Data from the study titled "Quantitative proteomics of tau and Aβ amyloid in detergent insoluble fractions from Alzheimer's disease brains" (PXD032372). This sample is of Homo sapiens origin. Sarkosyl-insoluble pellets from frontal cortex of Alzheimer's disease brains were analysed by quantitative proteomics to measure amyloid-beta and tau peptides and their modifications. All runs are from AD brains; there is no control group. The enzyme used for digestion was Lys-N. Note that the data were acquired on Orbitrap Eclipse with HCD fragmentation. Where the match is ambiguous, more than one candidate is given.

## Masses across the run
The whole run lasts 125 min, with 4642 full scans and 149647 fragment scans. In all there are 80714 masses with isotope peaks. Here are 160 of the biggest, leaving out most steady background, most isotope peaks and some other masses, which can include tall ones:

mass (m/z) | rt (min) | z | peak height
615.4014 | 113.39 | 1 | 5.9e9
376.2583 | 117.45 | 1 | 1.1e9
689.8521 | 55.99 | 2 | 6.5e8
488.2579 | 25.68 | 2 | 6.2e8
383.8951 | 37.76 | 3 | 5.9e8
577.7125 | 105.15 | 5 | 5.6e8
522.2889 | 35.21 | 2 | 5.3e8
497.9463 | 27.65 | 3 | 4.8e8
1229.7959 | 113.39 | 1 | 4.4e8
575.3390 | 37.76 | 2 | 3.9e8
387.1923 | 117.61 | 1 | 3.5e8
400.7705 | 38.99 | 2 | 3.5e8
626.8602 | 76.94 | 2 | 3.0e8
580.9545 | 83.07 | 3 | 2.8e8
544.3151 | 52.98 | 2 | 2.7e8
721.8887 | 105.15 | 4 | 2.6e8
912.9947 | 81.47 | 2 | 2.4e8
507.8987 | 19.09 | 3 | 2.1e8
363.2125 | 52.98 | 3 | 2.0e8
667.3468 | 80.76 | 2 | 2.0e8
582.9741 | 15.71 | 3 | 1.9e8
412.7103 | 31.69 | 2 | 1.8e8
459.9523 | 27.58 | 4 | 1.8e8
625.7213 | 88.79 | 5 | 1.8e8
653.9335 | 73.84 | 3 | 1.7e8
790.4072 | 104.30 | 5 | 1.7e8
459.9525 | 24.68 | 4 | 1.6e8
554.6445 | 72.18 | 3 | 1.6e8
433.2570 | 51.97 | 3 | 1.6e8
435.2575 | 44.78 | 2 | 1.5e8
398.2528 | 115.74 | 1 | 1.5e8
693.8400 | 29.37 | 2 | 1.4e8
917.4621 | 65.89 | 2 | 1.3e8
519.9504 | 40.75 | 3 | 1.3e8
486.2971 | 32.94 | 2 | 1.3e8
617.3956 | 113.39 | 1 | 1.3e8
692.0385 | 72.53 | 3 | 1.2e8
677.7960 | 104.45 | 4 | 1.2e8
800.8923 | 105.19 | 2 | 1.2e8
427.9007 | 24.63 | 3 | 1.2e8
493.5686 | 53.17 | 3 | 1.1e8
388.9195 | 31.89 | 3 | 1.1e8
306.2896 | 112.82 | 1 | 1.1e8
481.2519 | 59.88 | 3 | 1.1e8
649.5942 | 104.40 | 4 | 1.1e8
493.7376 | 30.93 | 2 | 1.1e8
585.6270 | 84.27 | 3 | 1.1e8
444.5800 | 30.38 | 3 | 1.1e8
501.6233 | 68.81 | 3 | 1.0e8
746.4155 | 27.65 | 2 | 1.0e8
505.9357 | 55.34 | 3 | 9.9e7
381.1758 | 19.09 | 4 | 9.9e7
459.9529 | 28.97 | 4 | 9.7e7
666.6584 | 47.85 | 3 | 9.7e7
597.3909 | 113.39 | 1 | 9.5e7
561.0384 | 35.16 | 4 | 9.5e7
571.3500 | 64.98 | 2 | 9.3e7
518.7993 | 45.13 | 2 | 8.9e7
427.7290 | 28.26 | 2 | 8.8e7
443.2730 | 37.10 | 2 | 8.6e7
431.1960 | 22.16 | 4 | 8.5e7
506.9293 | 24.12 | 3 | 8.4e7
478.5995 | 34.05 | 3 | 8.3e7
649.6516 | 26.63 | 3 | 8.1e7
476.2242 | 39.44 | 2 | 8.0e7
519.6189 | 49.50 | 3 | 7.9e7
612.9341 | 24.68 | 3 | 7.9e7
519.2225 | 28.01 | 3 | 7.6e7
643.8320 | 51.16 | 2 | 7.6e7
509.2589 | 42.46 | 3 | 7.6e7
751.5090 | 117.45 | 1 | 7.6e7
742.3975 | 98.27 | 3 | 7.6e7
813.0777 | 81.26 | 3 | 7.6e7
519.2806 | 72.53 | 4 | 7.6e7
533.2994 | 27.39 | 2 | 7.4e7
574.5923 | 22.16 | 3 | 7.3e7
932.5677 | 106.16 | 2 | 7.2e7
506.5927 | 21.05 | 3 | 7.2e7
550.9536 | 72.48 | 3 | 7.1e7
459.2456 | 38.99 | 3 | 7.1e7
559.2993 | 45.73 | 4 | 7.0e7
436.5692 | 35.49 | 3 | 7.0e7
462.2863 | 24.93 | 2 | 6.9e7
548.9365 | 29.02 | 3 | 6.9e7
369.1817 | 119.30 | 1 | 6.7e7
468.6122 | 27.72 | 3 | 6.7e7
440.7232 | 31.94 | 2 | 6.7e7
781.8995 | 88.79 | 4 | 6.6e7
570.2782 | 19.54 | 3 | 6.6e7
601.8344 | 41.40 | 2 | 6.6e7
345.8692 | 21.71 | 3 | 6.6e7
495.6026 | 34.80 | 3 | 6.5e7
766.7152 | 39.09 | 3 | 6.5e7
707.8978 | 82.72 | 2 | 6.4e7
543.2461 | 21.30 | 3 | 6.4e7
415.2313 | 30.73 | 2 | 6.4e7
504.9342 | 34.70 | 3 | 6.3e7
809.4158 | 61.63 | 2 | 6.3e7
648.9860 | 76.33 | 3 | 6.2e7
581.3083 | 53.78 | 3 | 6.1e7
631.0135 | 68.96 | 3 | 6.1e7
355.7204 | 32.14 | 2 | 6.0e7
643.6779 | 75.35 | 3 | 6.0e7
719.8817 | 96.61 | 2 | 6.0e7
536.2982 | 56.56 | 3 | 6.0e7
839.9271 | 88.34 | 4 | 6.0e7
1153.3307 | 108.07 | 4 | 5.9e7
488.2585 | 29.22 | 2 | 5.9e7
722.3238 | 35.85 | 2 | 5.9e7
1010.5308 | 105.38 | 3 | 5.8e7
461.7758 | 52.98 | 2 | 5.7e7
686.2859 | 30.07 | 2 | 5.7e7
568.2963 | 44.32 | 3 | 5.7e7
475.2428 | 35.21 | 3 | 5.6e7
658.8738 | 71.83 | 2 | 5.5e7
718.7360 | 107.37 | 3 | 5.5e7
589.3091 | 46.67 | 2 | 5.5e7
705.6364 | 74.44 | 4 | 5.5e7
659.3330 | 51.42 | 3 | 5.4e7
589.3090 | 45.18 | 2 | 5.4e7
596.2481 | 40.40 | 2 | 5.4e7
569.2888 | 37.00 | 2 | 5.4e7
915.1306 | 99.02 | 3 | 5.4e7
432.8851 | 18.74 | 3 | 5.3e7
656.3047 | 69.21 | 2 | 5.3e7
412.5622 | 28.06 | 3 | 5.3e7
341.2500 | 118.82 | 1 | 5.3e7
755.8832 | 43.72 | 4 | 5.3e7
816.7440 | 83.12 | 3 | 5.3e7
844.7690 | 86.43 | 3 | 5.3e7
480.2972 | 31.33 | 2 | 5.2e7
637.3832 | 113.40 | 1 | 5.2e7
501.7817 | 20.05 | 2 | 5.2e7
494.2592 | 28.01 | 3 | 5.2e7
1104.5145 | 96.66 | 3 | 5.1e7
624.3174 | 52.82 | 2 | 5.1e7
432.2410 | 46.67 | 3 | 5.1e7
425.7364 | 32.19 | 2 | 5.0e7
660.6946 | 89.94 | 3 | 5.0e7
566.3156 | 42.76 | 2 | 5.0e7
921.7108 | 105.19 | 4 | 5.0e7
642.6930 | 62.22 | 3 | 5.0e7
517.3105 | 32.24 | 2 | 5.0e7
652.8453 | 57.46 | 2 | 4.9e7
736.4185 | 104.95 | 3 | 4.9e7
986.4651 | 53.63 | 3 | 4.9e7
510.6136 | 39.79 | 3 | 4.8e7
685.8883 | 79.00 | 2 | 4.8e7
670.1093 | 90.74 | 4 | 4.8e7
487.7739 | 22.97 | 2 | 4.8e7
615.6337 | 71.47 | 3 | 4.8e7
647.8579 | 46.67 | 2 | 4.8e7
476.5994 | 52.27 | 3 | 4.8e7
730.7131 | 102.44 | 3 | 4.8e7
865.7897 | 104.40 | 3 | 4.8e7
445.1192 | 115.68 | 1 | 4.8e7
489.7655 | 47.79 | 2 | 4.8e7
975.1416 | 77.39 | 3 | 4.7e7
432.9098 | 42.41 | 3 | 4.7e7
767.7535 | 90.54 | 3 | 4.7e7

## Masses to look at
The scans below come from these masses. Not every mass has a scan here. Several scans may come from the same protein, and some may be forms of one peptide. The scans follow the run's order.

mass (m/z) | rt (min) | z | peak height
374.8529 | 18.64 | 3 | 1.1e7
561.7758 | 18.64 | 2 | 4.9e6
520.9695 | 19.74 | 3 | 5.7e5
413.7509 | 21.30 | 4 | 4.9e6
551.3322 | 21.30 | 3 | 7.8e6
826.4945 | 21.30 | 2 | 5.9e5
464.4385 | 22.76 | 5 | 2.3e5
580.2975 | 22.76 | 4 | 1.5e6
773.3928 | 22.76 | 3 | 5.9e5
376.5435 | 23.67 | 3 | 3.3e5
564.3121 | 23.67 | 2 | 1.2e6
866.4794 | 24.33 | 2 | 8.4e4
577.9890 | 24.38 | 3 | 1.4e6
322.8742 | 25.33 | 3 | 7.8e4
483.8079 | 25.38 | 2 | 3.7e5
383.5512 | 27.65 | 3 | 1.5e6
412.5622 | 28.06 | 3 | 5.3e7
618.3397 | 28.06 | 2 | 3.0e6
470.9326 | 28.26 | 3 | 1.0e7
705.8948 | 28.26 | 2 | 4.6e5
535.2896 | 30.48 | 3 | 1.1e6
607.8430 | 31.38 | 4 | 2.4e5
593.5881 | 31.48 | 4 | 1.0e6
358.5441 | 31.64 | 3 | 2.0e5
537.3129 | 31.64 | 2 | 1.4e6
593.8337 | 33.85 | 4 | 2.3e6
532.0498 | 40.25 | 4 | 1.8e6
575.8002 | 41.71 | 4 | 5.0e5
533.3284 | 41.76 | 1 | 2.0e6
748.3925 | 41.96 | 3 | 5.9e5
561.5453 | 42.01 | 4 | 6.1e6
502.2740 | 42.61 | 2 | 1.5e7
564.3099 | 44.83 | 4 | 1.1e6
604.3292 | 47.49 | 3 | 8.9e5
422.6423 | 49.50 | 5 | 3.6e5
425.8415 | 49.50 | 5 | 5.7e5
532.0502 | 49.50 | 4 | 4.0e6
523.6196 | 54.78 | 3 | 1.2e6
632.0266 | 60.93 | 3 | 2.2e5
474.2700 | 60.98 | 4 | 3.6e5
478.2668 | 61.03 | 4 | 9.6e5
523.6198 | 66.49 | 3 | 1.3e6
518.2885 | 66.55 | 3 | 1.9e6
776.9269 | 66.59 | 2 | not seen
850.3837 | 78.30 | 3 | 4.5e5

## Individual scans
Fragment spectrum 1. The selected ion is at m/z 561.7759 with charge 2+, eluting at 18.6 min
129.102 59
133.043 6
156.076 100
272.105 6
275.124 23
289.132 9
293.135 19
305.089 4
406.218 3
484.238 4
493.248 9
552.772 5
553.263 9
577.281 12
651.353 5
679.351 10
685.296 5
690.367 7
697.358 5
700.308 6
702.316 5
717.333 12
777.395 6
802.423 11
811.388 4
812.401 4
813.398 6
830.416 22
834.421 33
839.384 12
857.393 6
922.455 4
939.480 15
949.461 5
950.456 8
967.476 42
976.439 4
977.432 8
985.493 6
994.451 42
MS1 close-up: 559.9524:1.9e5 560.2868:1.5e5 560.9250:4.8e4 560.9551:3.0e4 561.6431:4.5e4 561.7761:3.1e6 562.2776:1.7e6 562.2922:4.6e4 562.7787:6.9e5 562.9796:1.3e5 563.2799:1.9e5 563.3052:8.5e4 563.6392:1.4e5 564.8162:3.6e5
Ion assignments: 133.043 imm C(cam), 156.076 y1, 272.105 b2-NH3, 275.124 y2-H2O, 289.132 b2, 293.135 y2, 305.089 internal C[Carbamidomethyl]GS, 406.218 y3, 484.238 b9^2+, 552.772 p-H2O^2+, 553.263 p-NH3^2+, 577.281 y5, 690.367 y6, 700.308 b7-NH3, 717.333 b7, 777.395 y7, 802.423 a8, 812.401 b8-H2O, 813.398 b8-NH3, 830.416 b8, 834.421 y8, 939.480 a9, 949.461 b9-H2O, 950.456 b9-NH3, 967.476 b9, 976.439 y9-H2O, 994.451 y9
Putative peptide: KC[Carbamidomethyl]GSLGNIHH
Match probability: 99%
From: Microtubule-associated protein tau (MAPT, P10636)

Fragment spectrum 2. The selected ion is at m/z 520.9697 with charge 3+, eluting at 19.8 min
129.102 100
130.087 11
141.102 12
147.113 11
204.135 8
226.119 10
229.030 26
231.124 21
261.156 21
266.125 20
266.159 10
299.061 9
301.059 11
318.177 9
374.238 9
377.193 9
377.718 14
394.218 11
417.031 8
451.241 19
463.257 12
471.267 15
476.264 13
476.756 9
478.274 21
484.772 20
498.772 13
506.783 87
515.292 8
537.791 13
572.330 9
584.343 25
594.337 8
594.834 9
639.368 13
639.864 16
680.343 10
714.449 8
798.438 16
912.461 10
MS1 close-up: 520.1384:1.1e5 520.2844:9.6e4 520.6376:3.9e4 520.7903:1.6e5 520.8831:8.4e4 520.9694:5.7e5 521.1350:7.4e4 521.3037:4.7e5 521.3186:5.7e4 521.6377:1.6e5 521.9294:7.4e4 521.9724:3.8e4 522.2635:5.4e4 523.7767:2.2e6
Ion assignments: 129.102 y1-H2O, 130.087 y1-NH3, 147.113 y1, 261.156 y2, 266.159 b2, 374.238 y3, 377.193 b3-NH3, 394.218 b3, 478.274 y13^3+, 515.292 p-NH3^3+, 537.791 b10^2+, 584.343 y11^2+, 594.337 b11^2+, 594.834 b11^2+ M+1, 639.864 y12-NH3^2+, 714.449 y6
Putative peptide: KHQPGGGK[Carbamidomethyl]VQIINK
Match probability: 70%
From: Microtubule-associated protein tau (MAPT, P10636), if the peptide is right

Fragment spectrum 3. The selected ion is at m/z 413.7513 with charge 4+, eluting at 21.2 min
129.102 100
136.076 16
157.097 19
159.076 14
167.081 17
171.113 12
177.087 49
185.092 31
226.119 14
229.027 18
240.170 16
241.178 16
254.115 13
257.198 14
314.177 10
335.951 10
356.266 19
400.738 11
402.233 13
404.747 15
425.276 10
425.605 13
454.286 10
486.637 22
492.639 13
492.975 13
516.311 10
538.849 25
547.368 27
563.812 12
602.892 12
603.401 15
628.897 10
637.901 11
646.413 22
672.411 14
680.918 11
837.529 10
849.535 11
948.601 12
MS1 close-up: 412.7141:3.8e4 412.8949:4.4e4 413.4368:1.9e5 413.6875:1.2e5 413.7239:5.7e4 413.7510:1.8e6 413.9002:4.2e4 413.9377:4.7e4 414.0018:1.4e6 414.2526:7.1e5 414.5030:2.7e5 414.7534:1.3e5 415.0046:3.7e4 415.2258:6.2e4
Ion assignments: 129.102 b2^2+, 157.097 internal SP-CO, 159.076 y2-H2O, 167.081 internal SP-H2O, 171.113 internal VA, 177.087 y2, 185.092 internal SP, 240.170 b2-NH3, 257.198 b2, 356.266 b3, 492.639 b14^3+, 492.975 b14^3+ M+1, 538.849 b10^2+, 563.812 y11^2+, 602.892 b11^2+, 637.901 b12-NH3^2+, 646.413 b12^2+
Putative peptide: KKVAVVRTPPKSPSSA
Match probability: 90%
From: Microtubule-associated protein tau (MAPT, P10636)

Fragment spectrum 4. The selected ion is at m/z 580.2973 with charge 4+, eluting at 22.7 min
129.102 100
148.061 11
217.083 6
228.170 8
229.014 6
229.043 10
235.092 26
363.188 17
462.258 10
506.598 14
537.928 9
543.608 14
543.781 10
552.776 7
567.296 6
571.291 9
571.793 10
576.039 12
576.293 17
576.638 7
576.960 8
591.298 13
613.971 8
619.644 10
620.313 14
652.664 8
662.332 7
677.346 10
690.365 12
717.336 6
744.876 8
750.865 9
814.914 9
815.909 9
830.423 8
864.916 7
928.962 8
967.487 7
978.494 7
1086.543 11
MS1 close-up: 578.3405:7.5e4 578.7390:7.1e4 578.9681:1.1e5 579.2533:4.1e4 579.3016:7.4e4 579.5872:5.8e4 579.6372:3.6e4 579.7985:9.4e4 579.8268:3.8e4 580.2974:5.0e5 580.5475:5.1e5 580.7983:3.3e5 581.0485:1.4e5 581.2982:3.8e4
Compared with scan 1, this peptide measures about 1195.62 Da heavier. Recurring here: that scan's b7, b8 and b9.
Ion assignments: 148.061 y1, 217.083 y2-H2O, 228.170 internal VK, 235.092 y2, 363.188 y3, 462.258 y4, 543.608 b16^3+, 543.781 y11^2+, 552.776 b10^2+, 576.039 p-NH3^4+, 576.293 p-NH3^4+ M+1, 576.638 b17^3+, 591.298 y5, 619.644 b18^3+, 652.664 b19^3+, 677.346 y20^3+, 690.365 y6, 717.336 b7, 744.876 y14^2+, 750.865 b15^2+, 814.914 b16^2+, 830.423 b8, 928.962 b18^2+, 967.487 b9, 978.494 b19^2+, 1086.543 y11
Putative peptide: KC[Carbamidomethyl]GSLGNIHHKPGGGQVEVKSE
Match probability: 99%
From: Microtubule-associated protein tau (MAPT, P10636)

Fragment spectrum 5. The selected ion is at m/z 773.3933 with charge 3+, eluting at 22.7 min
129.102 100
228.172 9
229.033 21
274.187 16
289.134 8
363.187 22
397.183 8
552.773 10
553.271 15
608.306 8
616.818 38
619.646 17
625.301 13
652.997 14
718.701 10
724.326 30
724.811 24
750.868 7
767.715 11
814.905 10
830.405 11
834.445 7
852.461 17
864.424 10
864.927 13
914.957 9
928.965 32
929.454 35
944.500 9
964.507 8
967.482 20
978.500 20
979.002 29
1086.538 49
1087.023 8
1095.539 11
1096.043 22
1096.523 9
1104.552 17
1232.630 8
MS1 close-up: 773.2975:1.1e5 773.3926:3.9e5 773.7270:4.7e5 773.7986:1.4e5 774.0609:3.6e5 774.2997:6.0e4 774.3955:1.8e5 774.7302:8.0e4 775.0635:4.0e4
The same neutral mass as scan 4, at another charge and at about the same time. The peaks in common include that scan's b9, b10^2+, b15^2+, b16^2+, b18^2+, b19^2+, y3 and y11.
Ion assignments: 289.134 b2, 363.187 y3, 397.183 internal PGGGQ, 552.773 b10^2+, 608.306 b11-NH3^2+, 616.818 b11^2+, 750.868 b15^2+, 767.715 p-NH3^3+, 814.905 b16^2+, 830.405 b8, 928.965 b18^2+, 967.482 b9, 978.500 b19^2+, 979.002 b19^2+ M+1, 1086.538 y11, 1087.023 y21-NH3^2+, 1095.539 y21^2+, 1096.043 y21^2+ M+1, 1104.552 b10, 1232.630 b11
Putative peptide: KC[Carbamidomethyl]GSLGNIHHKPGGGQVEVKSE
Match probability: 90%
From: Microtubule-associated protein tau (MAPT, P10636)

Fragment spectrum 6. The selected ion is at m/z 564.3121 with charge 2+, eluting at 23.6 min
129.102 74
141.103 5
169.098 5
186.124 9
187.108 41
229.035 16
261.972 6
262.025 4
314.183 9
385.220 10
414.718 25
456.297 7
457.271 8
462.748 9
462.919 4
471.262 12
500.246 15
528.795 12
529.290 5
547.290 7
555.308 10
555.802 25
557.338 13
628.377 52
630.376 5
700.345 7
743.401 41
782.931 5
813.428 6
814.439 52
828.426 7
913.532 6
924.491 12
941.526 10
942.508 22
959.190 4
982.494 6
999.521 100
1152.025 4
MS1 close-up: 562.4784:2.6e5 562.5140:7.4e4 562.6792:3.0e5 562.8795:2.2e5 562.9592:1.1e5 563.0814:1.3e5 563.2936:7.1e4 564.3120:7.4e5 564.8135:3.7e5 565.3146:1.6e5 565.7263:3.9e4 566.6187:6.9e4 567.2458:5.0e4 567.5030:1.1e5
Ion assignments: 169.098 b2-NH3, 186.124 b2, 187.108 y2, 314.183 b3, 385.220 b4, 414.718 b8^2+, 456.297 y4, 462.748 b9-NH3^2+, 471.262 b9^2+, 500.246 b5, 555.308 p-H2O^2+, 555.802 p-NH3^2+, 557.338 y5, 628.377 y6, 743.401 y7, 814.439 y8, 828.426 b8, 924.491 b9-NH3, 941.526 b9, 942.508 y9, 982.494 y10-NH3, 999.521 y10
Putative peptide: KGQAN[Deamidated]ATRIPA
Match probability: 99%
From: Microtubule-associated protein tau (MAPT, P10636)

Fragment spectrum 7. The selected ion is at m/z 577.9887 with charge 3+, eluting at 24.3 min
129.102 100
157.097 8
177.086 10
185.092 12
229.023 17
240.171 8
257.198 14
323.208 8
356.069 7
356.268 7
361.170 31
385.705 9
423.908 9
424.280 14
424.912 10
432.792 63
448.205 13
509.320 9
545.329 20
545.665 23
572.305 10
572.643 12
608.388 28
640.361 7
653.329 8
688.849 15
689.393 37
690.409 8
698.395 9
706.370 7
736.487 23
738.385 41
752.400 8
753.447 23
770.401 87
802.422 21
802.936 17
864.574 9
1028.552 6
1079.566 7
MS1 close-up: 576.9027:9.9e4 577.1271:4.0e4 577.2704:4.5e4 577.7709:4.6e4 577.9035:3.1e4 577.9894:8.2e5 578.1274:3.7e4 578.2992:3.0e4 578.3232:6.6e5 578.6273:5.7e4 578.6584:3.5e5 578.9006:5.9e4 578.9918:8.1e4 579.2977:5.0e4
Against scan 3, this peptide measures about 79.97 Da heavier. The peaks in common include that scan's b2, b2^2+, b3 and y2.
Ion assignments: 129.102 b2^2+, 157.097 internal SP-CO, 177.086 y2, 185.092 internal SP, 240.171 b2-NH3, 257.198 b2, 323.208 internal PPK, 356.268 b3, 361.170 y4, 385.705 y8^2+, 432.792 b8-H3PO4^2+, 448.205 y5, 545.329 p-H3PO4^3+, 545.665 p-H3PO4^3+ M+1, 572.305 p-NH3^3+, 572.643 p-NH3^3+ M+1, 653.329 y12^2+, 688.849 y13^2+, 689.393 y14-H3PO4^2+, 738.385 y14^2+, 752.400 y8-H2O, 753.447 y15-H3PO4^2+, 770.401 y8, 802.422 y15^2+, 864.574 b8-H3PO4
Putative peptide: KKVAVVRT[Phospho]PPKSPSSA
Match probability: 90%
From: Microtubule-associated protein tau (MAPT, P10636)

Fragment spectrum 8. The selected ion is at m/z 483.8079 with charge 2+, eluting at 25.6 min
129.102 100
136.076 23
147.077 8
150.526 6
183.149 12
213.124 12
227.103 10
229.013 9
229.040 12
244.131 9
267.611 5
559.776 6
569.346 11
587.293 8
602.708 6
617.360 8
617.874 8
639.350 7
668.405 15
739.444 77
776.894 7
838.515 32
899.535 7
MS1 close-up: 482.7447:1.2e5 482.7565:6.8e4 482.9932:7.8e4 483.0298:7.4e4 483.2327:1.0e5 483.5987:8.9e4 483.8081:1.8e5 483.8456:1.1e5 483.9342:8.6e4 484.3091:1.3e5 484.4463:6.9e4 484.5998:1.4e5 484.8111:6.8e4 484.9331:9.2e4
Ion assignments: 213.124 y2, 569.346 y5, 668.405 y6, 739.444 y7, 838.515 y8
Putative peptide: KVAVVRTPP
Match probability: 98%
From: Microtubule-associated protein tau (MAPT, P10636)

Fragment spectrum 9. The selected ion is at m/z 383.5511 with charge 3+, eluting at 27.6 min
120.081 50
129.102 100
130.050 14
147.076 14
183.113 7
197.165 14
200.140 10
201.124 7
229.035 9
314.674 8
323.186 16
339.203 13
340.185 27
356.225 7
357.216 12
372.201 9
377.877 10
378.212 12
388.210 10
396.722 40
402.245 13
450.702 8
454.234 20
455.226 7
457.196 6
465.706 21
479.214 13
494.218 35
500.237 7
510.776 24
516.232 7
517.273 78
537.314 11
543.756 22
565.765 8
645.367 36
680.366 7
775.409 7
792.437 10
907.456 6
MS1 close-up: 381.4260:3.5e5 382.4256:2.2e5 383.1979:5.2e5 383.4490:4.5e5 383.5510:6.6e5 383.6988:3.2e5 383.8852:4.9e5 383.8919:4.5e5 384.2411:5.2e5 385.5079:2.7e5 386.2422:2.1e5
Ion assignments: 120.081 imm F, 130.050 y1-NH3, 147.076 y1, 314.674 y5-NH3^2+, 323.186 y5^2+, 339.203 b3-H2O, 340.185 b3-NH3, 357.216 b3, 377.877 p-NH3^3+, 378.212 p-NH3^3+ M+1, 388.210 y6-NH3^2+, 396.722 y6^2+, 402.245 y3, 454.234 y7^2+, 510.776 y8^2+, 517.273 y4, 645.367 y5, 775.409 y6-NH3, 792.437 y6, 907.456 y7
Putative peptide: KLDFKDRVQ
Match probability: 99%
From: Microtubule-associated protein tau (MAPT, P10636)

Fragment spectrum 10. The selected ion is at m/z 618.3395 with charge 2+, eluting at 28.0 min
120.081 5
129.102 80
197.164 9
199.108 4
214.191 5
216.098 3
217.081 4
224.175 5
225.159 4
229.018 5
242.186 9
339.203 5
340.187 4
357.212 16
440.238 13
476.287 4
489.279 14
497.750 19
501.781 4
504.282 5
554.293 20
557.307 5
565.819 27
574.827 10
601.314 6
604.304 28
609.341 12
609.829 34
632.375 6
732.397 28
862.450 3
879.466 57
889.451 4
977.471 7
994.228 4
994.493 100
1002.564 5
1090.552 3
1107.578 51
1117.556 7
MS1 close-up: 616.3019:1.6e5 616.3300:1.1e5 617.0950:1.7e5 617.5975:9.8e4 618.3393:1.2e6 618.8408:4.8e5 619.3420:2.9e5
Against scan 9, the neutral mass is about 87.03 Da heavier. Recurring here: that scan's b3. Moved by the same mass, divided by the ion's charge: scan 9's y3 to 489.279 (y4 here), y4 to 604.304 (y5 here), y5 to 732.397 (y6 here), y6 to 879.466 (y7 here), y6^2+ to 440.238 (y7^2+ here).
Ion assignments: 120.081 imm F, 214.191 a2, 216.098 y2-H2O, 217.081 y2-NH3, 224.175 b2-H2O, 225.159 b2-NH3, 242.186 b2, 339.203 b3-H2O, 340.187 b3-NH3, 357.212 b3, 440.238 y7^2+, 476.287 a4, 489.279 y4, 497.750 y8^2+, 504.282 b4, 554.293 y9^2+, 557.307 b9-NH3^2+, 565.819 b9^2+, 604.304 y5, 609.341 p-H2O^2+, 609.829 p-NH3^2+, 632.375 b5, 732.397 y6, 879.466 y7, 977.471 y8-NH3, 994.493 y8, 1002.564 b8, 1090.552 y9-NH3, 1107.578 y9
Putative peptide: KLDFKDRVQS
Match probability: 99%
From: Microtubule-associated protein tau (MAPT, P10636)

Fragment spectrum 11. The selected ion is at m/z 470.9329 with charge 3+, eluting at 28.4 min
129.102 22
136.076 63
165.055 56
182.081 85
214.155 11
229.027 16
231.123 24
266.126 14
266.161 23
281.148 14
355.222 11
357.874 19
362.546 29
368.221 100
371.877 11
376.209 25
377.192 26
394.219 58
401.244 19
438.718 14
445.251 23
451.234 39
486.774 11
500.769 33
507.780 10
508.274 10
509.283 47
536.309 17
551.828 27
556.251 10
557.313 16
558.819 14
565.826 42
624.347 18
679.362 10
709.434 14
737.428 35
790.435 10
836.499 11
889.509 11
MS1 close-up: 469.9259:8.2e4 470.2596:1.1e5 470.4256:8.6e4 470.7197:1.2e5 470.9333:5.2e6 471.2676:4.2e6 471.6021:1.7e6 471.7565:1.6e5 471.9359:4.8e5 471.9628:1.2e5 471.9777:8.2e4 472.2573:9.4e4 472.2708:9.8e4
Ion assignments: 136.076 imm Y, 182.081 y1, 266.126 internal HQ, 266.161 b2, 281.148 y2, 376.209 b3-H2O, 377.192 b3-NH3, 394.219 b3, 445.251 b9^2+, 500.769 b10-NH3^2+, 509.283 b10^2+, 557.313 b11-NH3^2+, 565.826 b11^2+, 790.435 b8, 889.509 b9
Putative peptide: KHQPGGGKVQIVY
Match probability: 99%
From: a variant or close relative of Microtubule-associated protein tau (MAPT, P10636)

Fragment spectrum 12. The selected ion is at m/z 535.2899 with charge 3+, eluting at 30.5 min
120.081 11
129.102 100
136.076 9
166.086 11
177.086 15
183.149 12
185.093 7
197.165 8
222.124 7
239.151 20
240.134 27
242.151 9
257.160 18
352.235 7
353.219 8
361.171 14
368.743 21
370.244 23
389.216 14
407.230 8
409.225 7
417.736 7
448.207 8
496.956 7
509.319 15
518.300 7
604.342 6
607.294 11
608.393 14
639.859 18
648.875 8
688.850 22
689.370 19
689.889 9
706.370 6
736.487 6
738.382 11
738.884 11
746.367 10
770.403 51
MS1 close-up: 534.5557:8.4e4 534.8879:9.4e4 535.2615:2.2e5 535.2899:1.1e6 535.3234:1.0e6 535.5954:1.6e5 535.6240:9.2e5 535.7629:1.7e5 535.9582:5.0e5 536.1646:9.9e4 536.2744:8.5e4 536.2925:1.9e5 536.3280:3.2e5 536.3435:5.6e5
Compared with scan 7, this peptide measures about 128.10 Da lighter. The peaks in common include scan 7's y2, y4, y5, y8, y13^2+ and y14^2+.
Ion assignments: 177.086 y2, 361.171 y4, 368.743 b7-H3PO4^2+, 409.225 b7-NH3^2+, 417.736 b7^2+, 448.207 y5, 604.342 y12-H3PO4^2+, 639.859 y13-H3PO4^2+, 688.850 y13^2+, 736.487 b7-H3PO4, 738.382 y14^2+, 738.884 y14^2+ M+1, 770.403 y8
Putative peptide: KVAVVRT[Phospho]PPKSPSSA
Match probability: 85%
From: Microtubule-associated protein tau (MAPT, P10636)

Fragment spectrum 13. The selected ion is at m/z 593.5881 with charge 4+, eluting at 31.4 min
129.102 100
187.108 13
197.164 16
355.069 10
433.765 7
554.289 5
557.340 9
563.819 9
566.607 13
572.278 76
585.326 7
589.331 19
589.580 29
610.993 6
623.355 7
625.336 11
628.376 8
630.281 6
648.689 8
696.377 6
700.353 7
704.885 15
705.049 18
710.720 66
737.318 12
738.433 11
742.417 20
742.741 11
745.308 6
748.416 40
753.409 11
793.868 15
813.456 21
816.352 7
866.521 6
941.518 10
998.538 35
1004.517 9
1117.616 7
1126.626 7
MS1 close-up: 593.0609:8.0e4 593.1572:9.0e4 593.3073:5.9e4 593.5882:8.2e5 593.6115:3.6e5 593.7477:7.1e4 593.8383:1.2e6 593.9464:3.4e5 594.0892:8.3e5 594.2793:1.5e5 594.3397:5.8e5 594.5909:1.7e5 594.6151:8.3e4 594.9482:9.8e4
Against scan 6, this peptide measures about 1243.71 Da heavier. Shared peaks include scan 6's y2, y5 and y6.
Ion assignments: 187.108 y2, 433.765 b9^2+, 557.340 y5, 563.819 y11^2+, 589.331 p-NH3^4+, 589.580 p-NH3^4+ M+1, 623.355 b13^2+, 628.376 y6, 696.377 y14-NH3^2+, 704.885 y14^2+, 710.720 y22^3+, 742.417 y7, 748.416 y23^3+, 753.409 y15^2+, 813.456 y8, 866.521 b9, 941.518 y9, 998.538 y10, 1126.626 y11
Putative peptide: KIATPRGAAPPGQKGQANATRIPA
Match probability: 99%
From: Microtubule-associated protein tau (MAPT, P10636)

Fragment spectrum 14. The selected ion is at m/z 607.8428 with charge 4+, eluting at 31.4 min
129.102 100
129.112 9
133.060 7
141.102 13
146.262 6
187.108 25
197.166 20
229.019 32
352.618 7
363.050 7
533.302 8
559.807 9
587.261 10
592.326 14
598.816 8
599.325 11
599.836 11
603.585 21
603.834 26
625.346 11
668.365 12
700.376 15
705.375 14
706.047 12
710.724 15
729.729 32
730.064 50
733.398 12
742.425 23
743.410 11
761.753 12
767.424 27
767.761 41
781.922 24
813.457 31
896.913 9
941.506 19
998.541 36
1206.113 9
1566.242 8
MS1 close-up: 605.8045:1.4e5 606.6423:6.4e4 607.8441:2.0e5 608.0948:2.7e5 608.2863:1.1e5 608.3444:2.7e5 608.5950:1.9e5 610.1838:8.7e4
Ion assignments: 187.108 y2, 592.326 y11^2+, 603.585 p-NH3^4+, 603.834 p-NH3^4+ M+1, 706.047 y21^3+, 729.729 y22^3+, 730.064 y22^3+ M+1, 733.398 y14^2+, 742.425 y7, 767.424 y23^3+, 767.761 y23^3+ M+1, 781.922 y15^2+, 813.457 y8, 941.506 y9, 998.541 y10
Putative peptide: KIATPRGAAPPGQK[Carbamidomethyl]GQANATRIPA
Match probability: 40%
From: Microtubule-associated protein tau (MAPT, P10636), if the peptide is right

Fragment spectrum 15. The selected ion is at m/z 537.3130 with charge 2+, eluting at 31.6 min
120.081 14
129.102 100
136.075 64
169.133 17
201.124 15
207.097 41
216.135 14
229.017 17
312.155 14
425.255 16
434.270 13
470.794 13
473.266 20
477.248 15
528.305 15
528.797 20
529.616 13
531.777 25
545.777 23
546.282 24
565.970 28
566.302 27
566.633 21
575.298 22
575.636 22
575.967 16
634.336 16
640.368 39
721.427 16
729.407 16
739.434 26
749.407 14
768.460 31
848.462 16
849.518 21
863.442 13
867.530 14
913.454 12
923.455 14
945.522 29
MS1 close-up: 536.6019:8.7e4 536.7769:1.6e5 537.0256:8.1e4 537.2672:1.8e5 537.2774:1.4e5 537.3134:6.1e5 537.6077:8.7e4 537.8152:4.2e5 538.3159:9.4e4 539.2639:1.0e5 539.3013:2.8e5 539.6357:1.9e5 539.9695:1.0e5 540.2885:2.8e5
Ion assignments: 207.097 y2, 312.155 internal PVD, 425.255 b8-H2O^2+, 434.270 b8^2+, 473.266 y9^2+, 528.305 p-H2O^2+, 528.797 p-NH3^2+, 640.368 b6, 749.407 y7, 768.460 b7, 848.462 y8, 849.518 b8-H2O, 867.530 b8, 945.522 y9
Putative peptide: KPVDLSKVTS
Match probability: 99%
From: Microtubule-associated protein tau (MAPT, P10636)

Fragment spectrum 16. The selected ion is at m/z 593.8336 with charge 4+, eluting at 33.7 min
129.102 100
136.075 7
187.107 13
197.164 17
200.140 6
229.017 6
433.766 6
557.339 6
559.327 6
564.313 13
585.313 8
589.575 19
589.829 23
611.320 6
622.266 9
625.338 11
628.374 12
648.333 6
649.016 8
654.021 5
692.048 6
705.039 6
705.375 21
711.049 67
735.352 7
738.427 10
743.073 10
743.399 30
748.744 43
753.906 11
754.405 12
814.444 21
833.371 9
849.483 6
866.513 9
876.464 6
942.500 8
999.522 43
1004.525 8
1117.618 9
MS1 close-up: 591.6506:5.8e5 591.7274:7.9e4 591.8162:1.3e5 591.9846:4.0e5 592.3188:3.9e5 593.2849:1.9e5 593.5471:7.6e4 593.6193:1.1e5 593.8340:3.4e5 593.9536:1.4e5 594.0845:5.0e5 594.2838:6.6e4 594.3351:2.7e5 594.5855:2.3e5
Relative to scan 13, this peptide measures about 0.98 Da heavier. Shared peaks include scan 13's b9, b9^2+, y2, y5 and y6. Shifted by that mass, divided by the ion's charge: scan 13's y7 to 743.399, y8 to 814.444, y9 to 942.500, y10 to 999.522, y11^2+ to 564.313.
Ion assignments: 187.107 y2, 433.766 b9^2+, 557.339 y5, 559.327 b12^2+, 564.313 y11^2+, 589.575 p-NH3^4+, 589.829 p-NH3^4+ M+1, 628.374 y6, 648.333 y13-NH3^2+, 705.375 y14^2+, 711.049 y22^3+, 743.399 y7, 748.744 y23^3+, 753.906 y15^2+, 754.405 y15^2+ M+1, 814.444 y8, 849.483 b9-NH3, 866.513 b9, 942.500 y9, 999.522 y10
Putative peptide: KIATPRGAAPPGQKGQAN[Deamidated]ATRIPA
Match probability: 99%
From: Microtubule-associated protein tau (MAPT, P10636)

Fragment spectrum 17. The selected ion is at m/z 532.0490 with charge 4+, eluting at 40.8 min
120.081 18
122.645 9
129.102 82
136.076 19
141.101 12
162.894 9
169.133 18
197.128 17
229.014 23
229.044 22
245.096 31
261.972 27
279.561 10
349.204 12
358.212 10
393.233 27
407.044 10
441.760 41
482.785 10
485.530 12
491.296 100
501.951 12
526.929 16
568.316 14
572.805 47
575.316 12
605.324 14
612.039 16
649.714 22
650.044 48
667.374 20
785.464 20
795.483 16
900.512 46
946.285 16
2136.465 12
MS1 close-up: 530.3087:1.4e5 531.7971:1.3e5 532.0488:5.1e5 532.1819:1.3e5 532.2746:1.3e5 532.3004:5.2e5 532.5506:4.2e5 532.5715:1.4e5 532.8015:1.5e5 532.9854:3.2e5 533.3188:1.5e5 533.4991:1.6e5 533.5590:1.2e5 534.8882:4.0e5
Ion assignments: 349.204 b6-NH3^2+, 393.233 b7^2+, 441.760 b8^2+, 482.785 b9-NH3^2+, 491.296 b9^2+, 572.805 y10^2+, 667.374 internal PDLKNV, 785.464 b7, 900.512 y8
Putative peptide: KSRLQTAPVPM[Oxidation]PDLKNVKS
Match probability: 60%
From: Microtubule-associated protein tau (MAPT, P10636), if the peptide is right

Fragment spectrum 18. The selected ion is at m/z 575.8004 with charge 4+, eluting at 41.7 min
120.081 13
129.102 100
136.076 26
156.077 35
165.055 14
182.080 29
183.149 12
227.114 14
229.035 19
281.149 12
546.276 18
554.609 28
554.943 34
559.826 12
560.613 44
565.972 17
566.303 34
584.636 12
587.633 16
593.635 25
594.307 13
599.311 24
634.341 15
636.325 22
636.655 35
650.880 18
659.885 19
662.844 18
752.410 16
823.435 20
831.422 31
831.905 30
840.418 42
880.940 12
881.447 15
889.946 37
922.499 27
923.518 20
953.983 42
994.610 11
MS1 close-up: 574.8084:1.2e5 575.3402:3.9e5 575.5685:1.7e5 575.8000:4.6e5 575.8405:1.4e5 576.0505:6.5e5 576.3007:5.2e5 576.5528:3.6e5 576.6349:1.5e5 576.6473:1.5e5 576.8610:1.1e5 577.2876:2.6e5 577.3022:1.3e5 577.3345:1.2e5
Ion assignments: 136.076 imm Y, 182.080 y1, 281.149 y2, 560.613 b16^3+, 593.635 b17^3+, 636.325 b18^3+, 636.655 b18^3+ M+1, 662.844 b11^2+, 831.422 b16-H2O^2+, 831.905 b16-NH3^2+, 840.418 b16^2+, 880.940 b17-H2O^2+, 881.447 b17-NH3^2+, 889.946 b17^2+, 953.983 b18^2+
Putative peptide: KC[Carbamidomethyl]GSKDNIKH[Carbamidomethyl]VPGGGSVQIVY
Match probability: 15%
Not ruled out: KC[Carbamidomethyl]GSKD[Carbamidomethyl]NIKHVPGGGSVQIVY (confidence 5%); KC[Carbamidomethyl]GSKDNIK[Carbamidomethyl]HVPGGGSVQIVY (confidence 5%); KC[Carbamidomethyl]GSK[Carbamidomethyl]DNIKHVPGGGSVQIVY (confidence 5%)
Positional isomers that this scan does not fully resolve.
From: Microtubule-associated protein tau (MAPT, P10636), if the peptide is right

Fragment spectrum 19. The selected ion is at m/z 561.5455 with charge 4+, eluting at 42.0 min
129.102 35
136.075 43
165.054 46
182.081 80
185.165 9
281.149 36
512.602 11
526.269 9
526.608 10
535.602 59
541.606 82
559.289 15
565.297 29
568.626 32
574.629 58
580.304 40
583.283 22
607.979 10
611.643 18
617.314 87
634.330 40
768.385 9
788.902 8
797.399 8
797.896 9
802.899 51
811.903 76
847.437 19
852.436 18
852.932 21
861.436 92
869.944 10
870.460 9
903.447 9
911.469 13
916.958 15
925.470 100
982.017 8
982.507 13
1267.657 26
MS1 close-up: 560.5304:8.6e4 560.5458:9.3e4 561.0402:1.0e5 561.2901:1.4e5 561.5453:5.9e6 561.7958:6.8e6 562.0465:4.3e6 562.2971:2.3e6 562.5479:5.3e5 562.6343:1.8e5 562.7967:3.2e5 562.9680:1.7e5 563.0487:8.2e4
Ion assignments: 136.075 imm Y, 182.081 y1, 281.149 y2, 512.602 b15^3+, 541.606 b16^3+, 574.629 b17^3+, 617.314 b18^3+, 634.330 b11^2+, 768.385 b15^2+, 802.899 b16-H2O^2+, 811.903 b16^2+, 852.436 b17-H2O^2+, 852.932 b17-NH3^2+, 861.436 b17^2+, 916.958 b18-NH3^2+, 925.470 b18^2+, 982.017 b19^2+, 1267.657 b11
Putative peptide: KC[Carbamidomethyl]GSKDNIKHVPGGGSVQIVY
Match probability: 90%
From: Microtubule-associated protein tau (MAPT, P10636)

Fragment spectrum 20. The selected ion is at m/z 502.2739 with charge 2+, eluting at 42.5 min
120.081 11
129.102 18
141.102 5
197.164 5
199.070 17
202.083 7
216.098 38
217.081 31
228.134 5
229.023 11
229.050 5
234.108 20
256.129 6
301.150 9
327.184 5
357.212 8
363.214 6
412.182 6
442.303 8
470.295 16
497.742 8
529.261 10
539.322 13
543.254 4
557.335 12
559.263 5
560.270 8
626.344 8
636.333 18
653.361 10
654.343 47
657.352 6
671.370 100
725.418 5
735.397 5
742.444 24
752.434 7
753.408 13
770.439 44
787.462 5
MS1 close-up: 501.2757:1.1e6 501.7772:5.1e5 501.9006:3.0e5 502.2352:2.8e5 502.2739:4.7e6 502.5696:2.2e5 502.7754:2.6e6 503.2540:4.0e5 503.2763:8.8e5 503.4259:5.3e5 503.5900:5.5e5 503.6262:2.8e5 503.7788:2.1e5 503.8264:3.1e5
Ion assignments: 202.083 internal SN, 216.098 y2-H2O, 217.081 y2-NH3, 228.134 internal VQ, 234.108 y2, 301.150 internal SNV, 327.184 b6-H2O^2+, 357.212 b3, 442.303 a4, 470.295 b4, 539.322 b5-H2O, 653.361 b6-H2O, 654.343 b6-NH3, 671.370 b6, 742.444 a7, 752.434 b7-H2O, 753.408 b7-NH3, 770.439 b7
Putative peptide: KLDLSNVQS
Match probability: 99%
From: Microtubule-associated protein tau (MAPT, P10636)

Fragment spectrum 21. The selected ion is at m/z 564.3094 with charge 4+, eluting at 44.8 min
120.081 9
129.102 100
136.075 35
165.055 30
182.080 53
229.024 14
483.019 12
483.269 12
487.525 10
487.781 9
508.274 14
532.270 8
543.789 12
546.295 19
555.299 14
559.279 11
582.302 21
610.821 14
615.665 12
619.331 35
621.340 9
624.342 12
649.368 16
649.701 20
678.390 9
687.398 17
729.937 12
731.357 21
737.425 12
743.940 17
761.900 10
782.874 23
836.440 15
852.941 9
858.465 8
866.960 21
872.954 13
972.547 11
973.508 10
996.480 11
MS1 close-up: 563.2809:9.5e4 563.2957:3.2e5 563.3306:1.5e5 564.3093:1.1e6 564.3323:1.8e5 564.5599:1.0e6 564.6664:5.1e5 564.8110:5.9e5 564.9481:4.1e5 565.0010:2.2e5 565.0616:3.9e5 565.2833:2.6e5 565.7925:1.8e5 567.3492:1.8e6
Ion assignments: 136.075 imm Y, 182.080 y1, 546.295 b10-H2O^2+, 555.299 b10^2+, 610.821 b11-NH3^2+, 619.331 b11^2+, 731.357 b7, 858.465 b17-NH3^2+, 866.960 b17^2+, 972.547 b9
Putative peptide: KIGSTEN[Deamidated]LKHQPGGGKVQIVY
Match probability: 80%
From: a variant or close relative of Microtubule-associated protein tau (MAPT, P10636), if the peptide is right

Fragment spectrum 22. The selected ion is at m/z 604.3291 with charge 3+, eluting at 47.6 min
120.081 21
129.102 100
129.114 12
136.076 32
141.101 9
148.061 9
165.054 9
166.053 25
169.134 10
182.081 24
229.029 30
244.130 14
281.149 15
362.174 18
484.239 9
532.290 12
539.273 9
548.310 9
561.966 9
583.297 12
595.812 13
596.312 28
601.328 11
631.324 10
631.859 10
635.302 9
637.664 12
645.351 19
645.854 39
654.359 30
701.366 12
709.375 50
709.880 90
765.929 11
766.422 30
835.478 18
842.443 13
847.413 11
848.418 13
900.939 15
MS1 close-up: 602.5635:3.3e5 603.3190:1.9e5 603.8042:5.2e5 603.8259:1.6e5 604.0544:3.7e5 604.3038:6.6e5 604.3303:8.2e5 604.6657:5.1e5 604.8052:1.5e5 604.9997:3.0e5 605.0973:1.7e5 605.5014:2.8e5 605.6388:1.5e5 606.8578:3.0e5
Against scan 19, the neutral mass is about 432.19 Da lighter. Shared peaks include that scan's y1 and y2. Shifted by that mass, divided by the ion's charge: scan 19's b11 to 835.478 (b7 here), b16^2+ to 595.812 (b12^2+ here), b17^2+ to 645.351 (b13^2+ here), b18^2+ to 709.375 (b14^2+ here), b19^2+ to 765.929 (b15^2+ here).
Ion assignments: 136.076 imm Y, 182.081 y1, 244.130 b2, 281.149 y2, 595.812 b12^2+, 645.351 b13^2+, 709.375 b14^2+, 765.929 b15^2+, 835.478 b7
Putative peptide: KDNIKHVPGGGSVQIVY
Match probability: 90%
From: Microtubule-associated protein tau (MAPT, P10636)

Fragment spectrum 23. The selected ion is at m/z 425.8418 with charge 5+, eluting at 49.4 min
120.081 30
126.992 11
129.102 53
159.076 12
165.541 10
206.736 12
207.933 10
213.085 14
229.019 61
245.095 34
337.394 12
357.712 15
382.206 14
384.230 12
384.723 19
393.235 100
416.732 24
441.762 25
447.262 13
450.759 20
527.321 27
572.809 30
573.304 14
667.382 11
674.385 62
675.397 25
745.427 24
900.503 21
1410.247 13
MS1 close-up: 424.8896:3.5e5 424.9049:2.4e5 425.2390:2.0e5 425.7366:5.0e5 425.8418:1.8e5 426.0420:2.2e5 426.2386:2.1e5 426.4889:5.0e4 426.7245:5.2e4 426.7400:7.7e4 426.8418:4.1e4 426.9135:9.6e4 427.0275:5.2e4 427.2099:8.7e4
Ion assignments: 357.712 b6^2+, 382.206 y10^3+, 384.230 b7-H2O^2+, 384.723 b7-NH3^2+, 393.235 b7^2+, 441.762 b8^2+, 447.262 y4, 450.759 y8^2+, 572.809 y10^2+, 667.382 internal PDLKNV, 900.503 y8
Putative peptide: KSRLQTAPVPM[Oxidation]PDLKNVKS
Match probability: 90%
From: Microtubule-associated protein tau (MAPT, P10636)

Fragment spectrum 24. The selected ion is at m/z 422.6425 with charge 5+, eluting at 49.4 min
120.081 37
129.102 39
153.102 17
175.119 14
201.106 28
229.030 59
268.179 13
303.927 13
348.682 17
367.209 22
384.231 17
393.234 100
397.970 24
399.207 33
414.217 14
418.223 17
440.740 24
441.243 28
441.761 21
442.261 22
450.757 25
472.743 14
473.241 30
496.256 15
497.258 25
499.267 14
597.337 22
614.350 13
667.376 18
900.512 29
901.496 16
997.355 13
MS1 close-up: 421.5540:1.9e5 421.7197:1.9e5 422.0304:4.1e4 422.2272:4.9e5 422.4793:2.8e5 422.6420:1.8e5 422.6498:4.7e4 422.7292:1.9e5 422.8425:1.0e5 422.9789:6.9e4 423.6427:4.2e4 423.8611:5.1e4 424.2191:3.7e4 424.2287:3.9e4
Against scan 23, this peptide measures about 16.00 Da lighter. Recurring here: scan 23's b7^2+, b8^2+, y8 and y8^2+.
Ion assignments: 384.231 b7-H2O^2+, 393.234 b7^2+, 441.761 b8^2+, 442.261 b8^2+ M+1, 450.757 y8^2+, 667.376 internal PDLKNV, 900.512 y8
Putative peptide: KSRLQTAPVPMPDLKNVKS
Match probability: 60%
From: Microtubule-associated protein tau (MAPT, P10636), if the peptide is right

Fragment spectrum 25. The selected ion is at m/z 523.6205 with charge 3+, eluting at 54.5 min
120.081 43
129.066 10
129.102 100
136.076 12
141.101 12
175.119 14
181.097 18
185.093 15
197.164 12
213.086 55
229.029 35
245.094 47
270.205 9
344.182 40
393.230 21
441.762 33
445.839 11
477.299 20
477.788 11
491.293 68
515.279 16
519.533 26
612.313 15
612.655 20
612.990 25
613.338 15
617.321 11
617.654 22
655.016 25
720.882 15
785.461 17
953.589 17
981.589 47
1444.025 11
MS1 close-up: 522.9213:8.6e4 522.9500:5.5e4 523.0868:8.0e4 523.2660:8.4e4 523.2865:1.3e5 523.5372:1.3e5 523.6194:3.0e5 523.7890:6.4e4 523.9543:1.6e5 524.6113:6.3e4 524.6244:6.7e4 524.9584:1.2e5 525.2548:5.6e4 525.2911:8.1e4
Ion assignments: 344.182 y3, 393.230 b7^2+, 441.762 b8^2+, 491.293 b9^2+, 613.338 b11^2+, 720.882 y13^2+, 785.461 b7, 953.589 a9, 981.589 b9
Putative peptide: KSRLQTAPVPM[Oxidation]PDL
Match probability: 90%
From: Microtubule-associated protein tau (MAPT, P10636)

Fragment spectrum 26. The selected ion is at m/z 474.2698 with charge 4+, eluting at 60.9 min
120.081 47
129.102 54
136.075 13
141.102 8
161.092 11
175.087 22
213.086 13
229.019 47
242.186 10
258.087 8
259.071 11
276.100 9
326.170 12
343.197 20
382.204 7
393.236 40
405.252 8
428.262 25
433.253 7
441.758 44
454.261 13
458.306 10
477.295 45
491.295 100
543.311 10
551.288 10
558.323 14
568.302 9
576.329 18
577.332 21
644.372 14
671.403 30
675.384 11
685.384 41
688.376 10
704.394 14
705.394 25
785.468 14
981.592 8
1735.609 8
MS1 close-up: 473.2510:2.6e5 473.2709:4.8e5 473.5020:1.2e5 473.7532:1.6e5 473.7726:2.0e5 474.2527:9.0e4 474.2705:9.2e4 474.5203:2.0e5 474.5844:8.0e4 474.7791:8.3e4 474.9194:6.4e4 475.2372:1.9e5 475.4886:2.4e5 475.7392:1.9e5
Relative to scan 25, this peptide measures about 325.21 Da heavier. Shared peaks include that scan's b7, b7^2+, b8^2+, b9 and b9^2+.
Ion assignments: 326.170 internal PDL, 343.197 y6^2+, 393.236 b7^2+, 433.253 b8-NH3^2+, 441.758 b8^2+, 491.295 b9^2+, 685.384 y6, 785.468 b7, 981.592 b9
Putative peptide: KSRLQTAPVPMPDLKNV
Match probability: 90%
From: Microtubule-associated protein tau (MAPT, P10636)

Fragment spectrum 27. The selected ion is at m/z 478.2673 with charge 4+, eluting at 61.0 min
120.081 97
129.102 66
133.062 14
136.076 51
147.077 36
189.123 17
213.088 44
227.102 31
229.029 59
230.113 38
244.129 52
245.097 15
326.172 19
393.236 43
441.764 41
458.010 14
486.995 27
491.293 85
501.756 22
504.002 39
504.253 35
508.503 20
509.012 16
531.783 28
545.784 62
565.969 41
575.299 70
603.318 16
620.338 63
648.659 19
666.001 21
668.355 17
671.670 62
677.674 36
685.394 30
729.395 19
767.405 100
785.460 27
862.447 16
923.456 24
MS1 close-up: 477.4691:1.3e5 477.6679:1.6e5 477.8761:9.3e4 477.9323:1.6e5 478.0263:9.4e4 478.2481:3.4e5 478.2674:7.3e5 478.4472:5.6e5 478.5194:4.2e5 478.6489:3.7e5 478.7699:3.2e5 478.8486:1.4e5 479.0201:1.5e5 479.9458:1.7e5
Relative to scan 26, the neutral mass is about 15.99 Da heavier. Recurring here: that scan's b7, b7^2+, b8^2+, b9^2+ and y6.
Ion assignments: 326.172 internal PDL, 393.236 b7^2+, 441.764 b8^2+, 491.293 b9^2+, 668.355 y6-NH3, 685.394 y6, 767.405 b14-NH3^2+, 785.460 b7
Putative peptide: KSRLQTAPVPM[Oxidation]PDLKNV
Match probability: 90%
From: Microtubule-associated protein tau (MAPT, P10636)

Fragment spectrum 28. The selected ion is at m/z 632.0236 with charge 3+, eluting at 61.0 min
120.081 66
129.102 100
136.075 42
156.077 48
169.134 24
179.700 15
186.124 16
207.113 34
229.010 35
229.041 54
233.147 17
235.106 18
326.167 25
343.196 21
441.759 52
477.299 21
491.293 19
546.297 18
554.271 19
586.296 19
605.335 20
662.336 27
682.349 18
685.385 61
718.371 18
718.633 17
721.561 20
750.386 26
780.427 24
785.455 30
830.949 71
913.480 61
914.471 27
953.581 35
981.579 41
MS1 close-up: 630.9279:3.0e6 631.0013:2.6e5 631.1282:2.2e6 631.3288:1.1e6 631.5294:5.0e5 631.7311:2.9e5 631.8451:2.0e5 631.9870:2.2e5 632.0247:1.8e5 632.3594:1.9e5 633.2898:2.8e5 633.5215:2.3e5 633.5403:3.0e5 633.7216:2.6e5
The same neutral mass as scan 26, at another charge and at about the same time. Recurring here: that scan's b7, b8^2+, b9, b9^2+, y6 and y6^2+.
Ion assignments: 326.167 internal PDL, 343.196 y6^2+, 441.759 b8^2+, 491.293 b9^2+, 546.297 y10-H2O^2+, 605.335 b11^2+, 685.385 y6, 785.455 b7, 913.480 y8, 953.581 a9, 981.579 b9
Putative peptide: KSRLQTAPVPMPDLKNV
Match probability: 90%
From: Microtubule-associated protein tau (MAPT, P10636)

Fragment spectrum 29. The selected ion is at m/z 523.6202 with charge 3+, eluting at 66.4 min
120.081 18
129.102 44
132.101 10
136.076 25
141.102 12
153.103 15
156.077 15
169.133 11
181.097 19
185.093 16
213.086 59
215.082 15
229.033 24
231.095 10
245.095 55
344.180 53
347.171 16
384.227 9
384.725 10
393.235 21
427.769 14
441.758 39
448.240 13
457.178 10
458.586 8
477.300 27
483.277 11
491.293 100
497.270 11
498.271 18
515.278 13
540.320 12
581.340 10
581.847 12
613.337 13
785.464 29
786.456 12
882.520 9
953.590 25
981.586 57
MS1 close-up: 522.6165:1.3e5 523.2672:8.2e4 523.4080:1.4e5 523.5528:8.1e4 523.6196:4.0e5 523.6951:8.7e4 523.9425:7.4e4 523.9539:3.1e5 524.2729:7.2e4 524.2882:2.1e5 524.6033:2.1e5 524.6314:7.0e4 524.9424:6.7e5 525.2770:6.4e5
Same precursor as scan 25, but 12 min later. The peaks in common include scan 25's b7, b7^2+, b8^2+, b9, b9^2+, b11^2+ and y3.
Ion assignments: 132.101 y1, 344.180 y3, 384.227 b7-H2O^2+, 384.725 b7-NH3^2+, 393.235 b7^2+, 441.758 b8^2+, 491.293 b9^2+, 613.337 b11^2+, 785.464 b7, 882.520 b8, 953.590 a9, 981.586 b9
Putative peptide: KSRLQTAPVPM[Oxidation]PDL
Match probability: 90%
From: Microtubule-associated protein tau (MAPT, P10636)

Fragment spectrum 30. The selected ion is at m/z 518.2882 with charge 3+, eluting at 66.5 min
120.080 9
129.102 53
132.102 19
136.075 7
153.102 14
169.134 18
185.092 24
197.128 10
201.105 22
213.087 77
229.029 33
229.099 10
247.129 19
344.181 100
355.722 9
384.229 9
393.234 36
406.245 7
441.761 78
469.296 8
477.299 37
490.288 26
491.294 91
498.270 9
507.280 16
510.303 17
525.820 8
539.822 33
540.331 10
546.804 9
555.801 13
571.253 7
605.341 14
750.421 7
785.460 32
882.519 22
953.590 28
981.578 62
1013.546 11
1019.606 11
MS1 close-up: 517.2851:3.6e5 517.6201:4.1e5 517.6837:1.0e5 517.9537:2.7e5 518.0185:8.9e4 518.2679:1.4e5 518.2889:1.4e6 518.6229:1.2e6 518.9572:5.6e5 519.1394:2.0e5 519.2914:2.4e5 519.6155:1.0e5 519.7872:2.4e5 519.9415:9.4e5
Against scan 29, this peptide measures about 16.00 Da lighter. The peaks in common include that scan's b7, b7^2+, b8, b8^2+, b9, b9^2+, y1 and y3. Shifted by that mass, divided by the ion's charge: scan 29's b11^2+ to 605.341.
Ion assignments: 132.102 y1, 169.134 internal PV-CO, 185.092 internal PD-CO, 197.128 internal PV, 201.105 internal PM-CO, 213.087 internal PD, 229.099 internal PM, 247.129 y2, 344.181 y3, 384.229 b7-H2O^2+, 393.234 b7^2+, 441.761 b8^2+, 491.294 b9^2+, 539.822 b10^2+, 605.341 b11^2+, 785.460 b7, 882.519 b8, 953.590 a9, 981.578 b9
Putative peptide: KSRLQTAPVPMPDL
Match probability: 99%
From: Microtubule-associated protein tau (MAPT, P10636)

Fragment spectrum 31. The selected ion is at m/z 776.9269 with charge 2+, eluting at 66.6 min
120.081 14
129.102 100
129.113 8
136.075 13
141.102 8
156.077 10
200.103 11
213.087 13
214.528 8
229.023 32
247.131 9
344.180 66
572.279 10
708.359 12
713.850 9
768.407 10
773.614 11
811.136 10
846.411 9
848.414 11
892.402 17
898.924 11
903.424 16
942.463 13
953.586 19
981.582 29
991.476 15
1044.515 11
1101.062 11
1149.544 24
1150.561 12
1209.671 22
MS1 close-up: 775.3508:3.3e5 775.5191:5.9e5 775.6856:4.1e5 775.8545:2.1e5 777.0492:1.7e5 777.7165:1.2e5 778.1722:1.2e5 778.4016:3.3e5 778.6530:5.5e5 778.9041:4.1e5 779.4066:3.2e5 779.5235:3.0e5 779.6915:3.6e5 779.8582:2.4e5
The same neutral mass as scan 30, in a different charge state and at about the same time. Recurring here: scan 30's b9, y2 and y3.
Ion assignments: 129.113 imm R, 247.131 y2, 344.180 y3, 572.279 y5, 768.407 y7, 953.586 a9, 981.582 b9, 1209.671 b11
Putative peptide: KSRLQTAPVPMPDL
Match probability: 90%
From: Microtubule-associated protein tau (MAPT, P10636)

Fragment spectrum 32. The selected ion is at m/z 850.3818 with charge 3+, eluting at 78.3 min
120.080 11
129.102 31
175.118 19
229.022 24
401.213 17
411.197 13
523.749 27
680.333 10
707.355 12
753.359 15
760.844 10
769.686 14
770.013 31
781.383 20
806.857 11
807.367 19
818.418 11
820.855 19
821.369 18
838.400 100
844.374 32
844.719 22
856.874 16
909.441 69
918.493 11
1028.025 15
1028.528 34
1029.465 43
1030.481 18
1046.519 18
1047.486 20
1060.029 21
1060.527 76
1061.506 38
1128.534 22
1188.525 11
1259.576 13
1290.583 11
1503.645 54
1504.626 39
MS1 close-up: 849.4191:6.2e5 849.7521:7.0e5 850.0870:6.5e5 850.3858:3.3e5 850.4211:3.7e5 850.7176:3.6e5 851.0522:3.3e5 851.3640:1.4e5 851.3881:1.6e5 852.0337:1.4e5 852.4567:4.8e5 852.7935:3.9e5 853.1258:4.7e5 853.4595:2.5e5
Ion assignments: 120.080 imm F, 175.118 y1, 411.197 y8-NH3^2+, 523.749 y10^2+, 680.333 y6, 753.359 b6, 760.844 y14^2+, 769.686 y20^3+, 770.013 y20^3+ M+1, 781.383 y7, 820.855 b13^2+, 821.369 y8-NH3, 838.400 y8, 844.374 p-H2O^3+, 844.719 p-NH3^3+, 909.441 y9, 1029.465 b8, 1046.519 y10, 1128.534 b9, 1259.576 b10, 1290.583 y12, 1503.645 b12
Putative peptide: [Acetyl]-AEPRQEFEVMEDHAGTYGLGDR
Match probability: 90%
From: Microtubule-associated protein tau (MAPT, P10636)

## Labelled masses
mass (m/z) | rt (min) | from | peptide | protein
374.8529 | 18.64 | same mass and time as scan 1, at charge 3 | KC[Carbamidomethyl]GSLGNIHH | MAPT
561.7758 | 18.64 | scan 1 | KC[Carbamidomethyl]GSLGNIHH | MAPT
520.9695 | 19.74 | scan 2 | KHQPGGGK[Carbamidomethyl]VQIINK (uncertain) | MAPT, if the peptide is right
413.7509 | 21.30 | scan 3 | KKVAVVRTPPKSPSSA | MAPT
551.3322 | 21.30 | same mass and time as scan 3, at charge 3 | KKVAVVRTPPKSPSSA | MAPT
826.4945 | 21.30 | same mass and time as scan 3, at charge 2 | KKVAVVRTPPKSPSSA | MAPT
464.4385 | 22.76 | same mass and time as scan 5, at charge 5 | KC[Carbamidomethyl]GSLGNIHHKPGGGQVEVKSE | MAPT
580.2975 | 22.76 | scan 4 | KC[Carbamidomethyl]GSLGNIHHKPGGGQVEVKSE | MAPT
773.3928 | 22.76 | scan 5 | KC[Carbamidomethyl]GSLGNIHHKPGGGQVEVKSE | MAPT
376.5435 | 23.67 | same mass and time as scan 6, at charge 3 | KGQAN[Deamidated]ATRIPA | MAPT
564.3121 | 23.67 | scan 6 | KGQAN[Deamidated]ATRIPA | MAPT
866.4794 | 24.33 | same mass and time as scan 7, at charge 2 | KKVAVVRT[Phospho]PPKSPSSA | MAPT
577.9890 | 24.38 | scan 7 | KKVAVVRT[Phospho]PPKSPSSA | MAPT
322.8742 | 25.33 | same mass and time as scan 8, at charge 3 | KVAVVRTPP | MAPT
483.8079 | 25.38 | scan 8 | KVAVVRTPP | MAPT
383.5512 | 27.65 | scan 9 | KLDFKDRVQ | MAPT
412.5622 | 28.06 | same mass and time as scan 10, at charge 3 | KLDFKDRVQS | MAPT
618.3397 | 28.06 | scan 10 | KLDFKDRVQS | MAPT
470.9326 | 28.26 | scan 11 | KHQPGGGKVQIVY | a variant or close relative of MAPT
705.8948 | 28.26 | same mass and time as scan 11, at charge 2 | KHQPGGGKVQIVY | a variant or close relative of MAPT
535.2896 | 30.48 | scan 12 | KVAVVRT[Phospho]PPKSPSSA | MAPT
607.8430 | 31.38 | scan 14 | KIATPRGAAPPGQK[Carbamidomethyl]GQANATRIPA (only a guess) | MAPT, if the peptide is right
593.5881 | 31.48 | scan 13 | KIATPRGAAPPGQKGQANATRIPA | MAPT
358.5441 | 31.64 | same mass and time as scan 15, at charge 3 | KPVDLSKVTS | MAPT
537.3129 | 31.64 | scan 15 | KPVDLSKVTS | MAPT
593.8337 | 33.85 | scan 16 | KIATPRGAAPPGQKGQAN[Deamidated]ATRIPA | MAPT
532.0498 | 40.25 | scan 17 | KSRLQTAPVPM[Oxidation]PDLKNVKS (uncertain) | MAPT, if the peptide is right
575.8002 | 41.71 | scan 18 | KC[Carbamidomethyl]GSKDNIKH[Carbamidomethyl]VPGGGSVQIVY (only a guess) | MAPT, if the peptide is right
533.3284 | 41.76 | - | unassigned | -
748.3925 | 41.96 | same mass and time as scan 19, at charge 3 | KC[Carbamidomethyl]GSKDNIKHVPGGGSVQIVY | MAPT
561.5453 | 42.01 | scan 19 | KC[Carbamidomethyl]GSKDNIKHVPGGGSVQIVY | MAPT
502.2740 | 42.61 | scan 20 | KLDLSNVQS | MAPT
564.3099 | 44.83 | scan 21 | KIGSTEN[Deamidated]LKHQPGGGKVQIVY (uncertain) | a variant or close relative of MAPT, if the peptide is right
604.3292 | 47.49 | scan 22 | KDNIKHVPGGGSVQIVY | MAPT
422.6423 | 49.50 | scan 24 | KSRLQTAPVPMPDLKNVKS (uncertain) | MAPT, if the peptide is right
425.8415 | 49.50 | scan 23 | KSRLQTAPVPM[Oxidation]PDLKNVKS | MAPT
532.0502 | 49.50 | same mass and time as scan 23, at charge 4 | KSRLQTAPVPM[Oxidation]PDLKNVKS | MAPT
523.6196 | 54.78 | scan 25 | KSRLQTAPVPM[Oxidation]PDL | MAPT
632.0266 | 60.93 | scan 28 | KSRLQTAPVPMPDLKNV | MAPT
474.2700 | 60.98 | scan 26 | KSRLQTAPVPMPDLKNV | MAPT
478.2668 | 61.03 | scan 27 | KSRLQTAPVPM[Oxidation]PDLKNV | MAPT
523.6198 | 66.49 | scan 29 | KSRLQTAPVPM[Oxidation]PDL | MAPT
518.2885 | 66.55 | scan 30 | KSRLQTAPVPMPDL | MAPT
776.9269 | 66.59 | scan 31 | KSRLQTAPVPMPDL | MAPT
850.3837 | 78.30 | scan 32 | [Acetyl]-AEPRQEFEVMEDHAGTYGLGDR | MAPT

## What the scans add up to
- Scans 1, 3, 4, 5, 6, 7, 8, 9, 10, 11, 12, 13, 15, 16, 19, 20, 22, 23, 25, 26, 27, 28, 29, 30, 31 and 32: 18 peptides of Microtubule-associated protein tau (MAPT, P10636) or of its close relatives. Scans 2, 14, 17, 18, 21 and 24 may belong here too.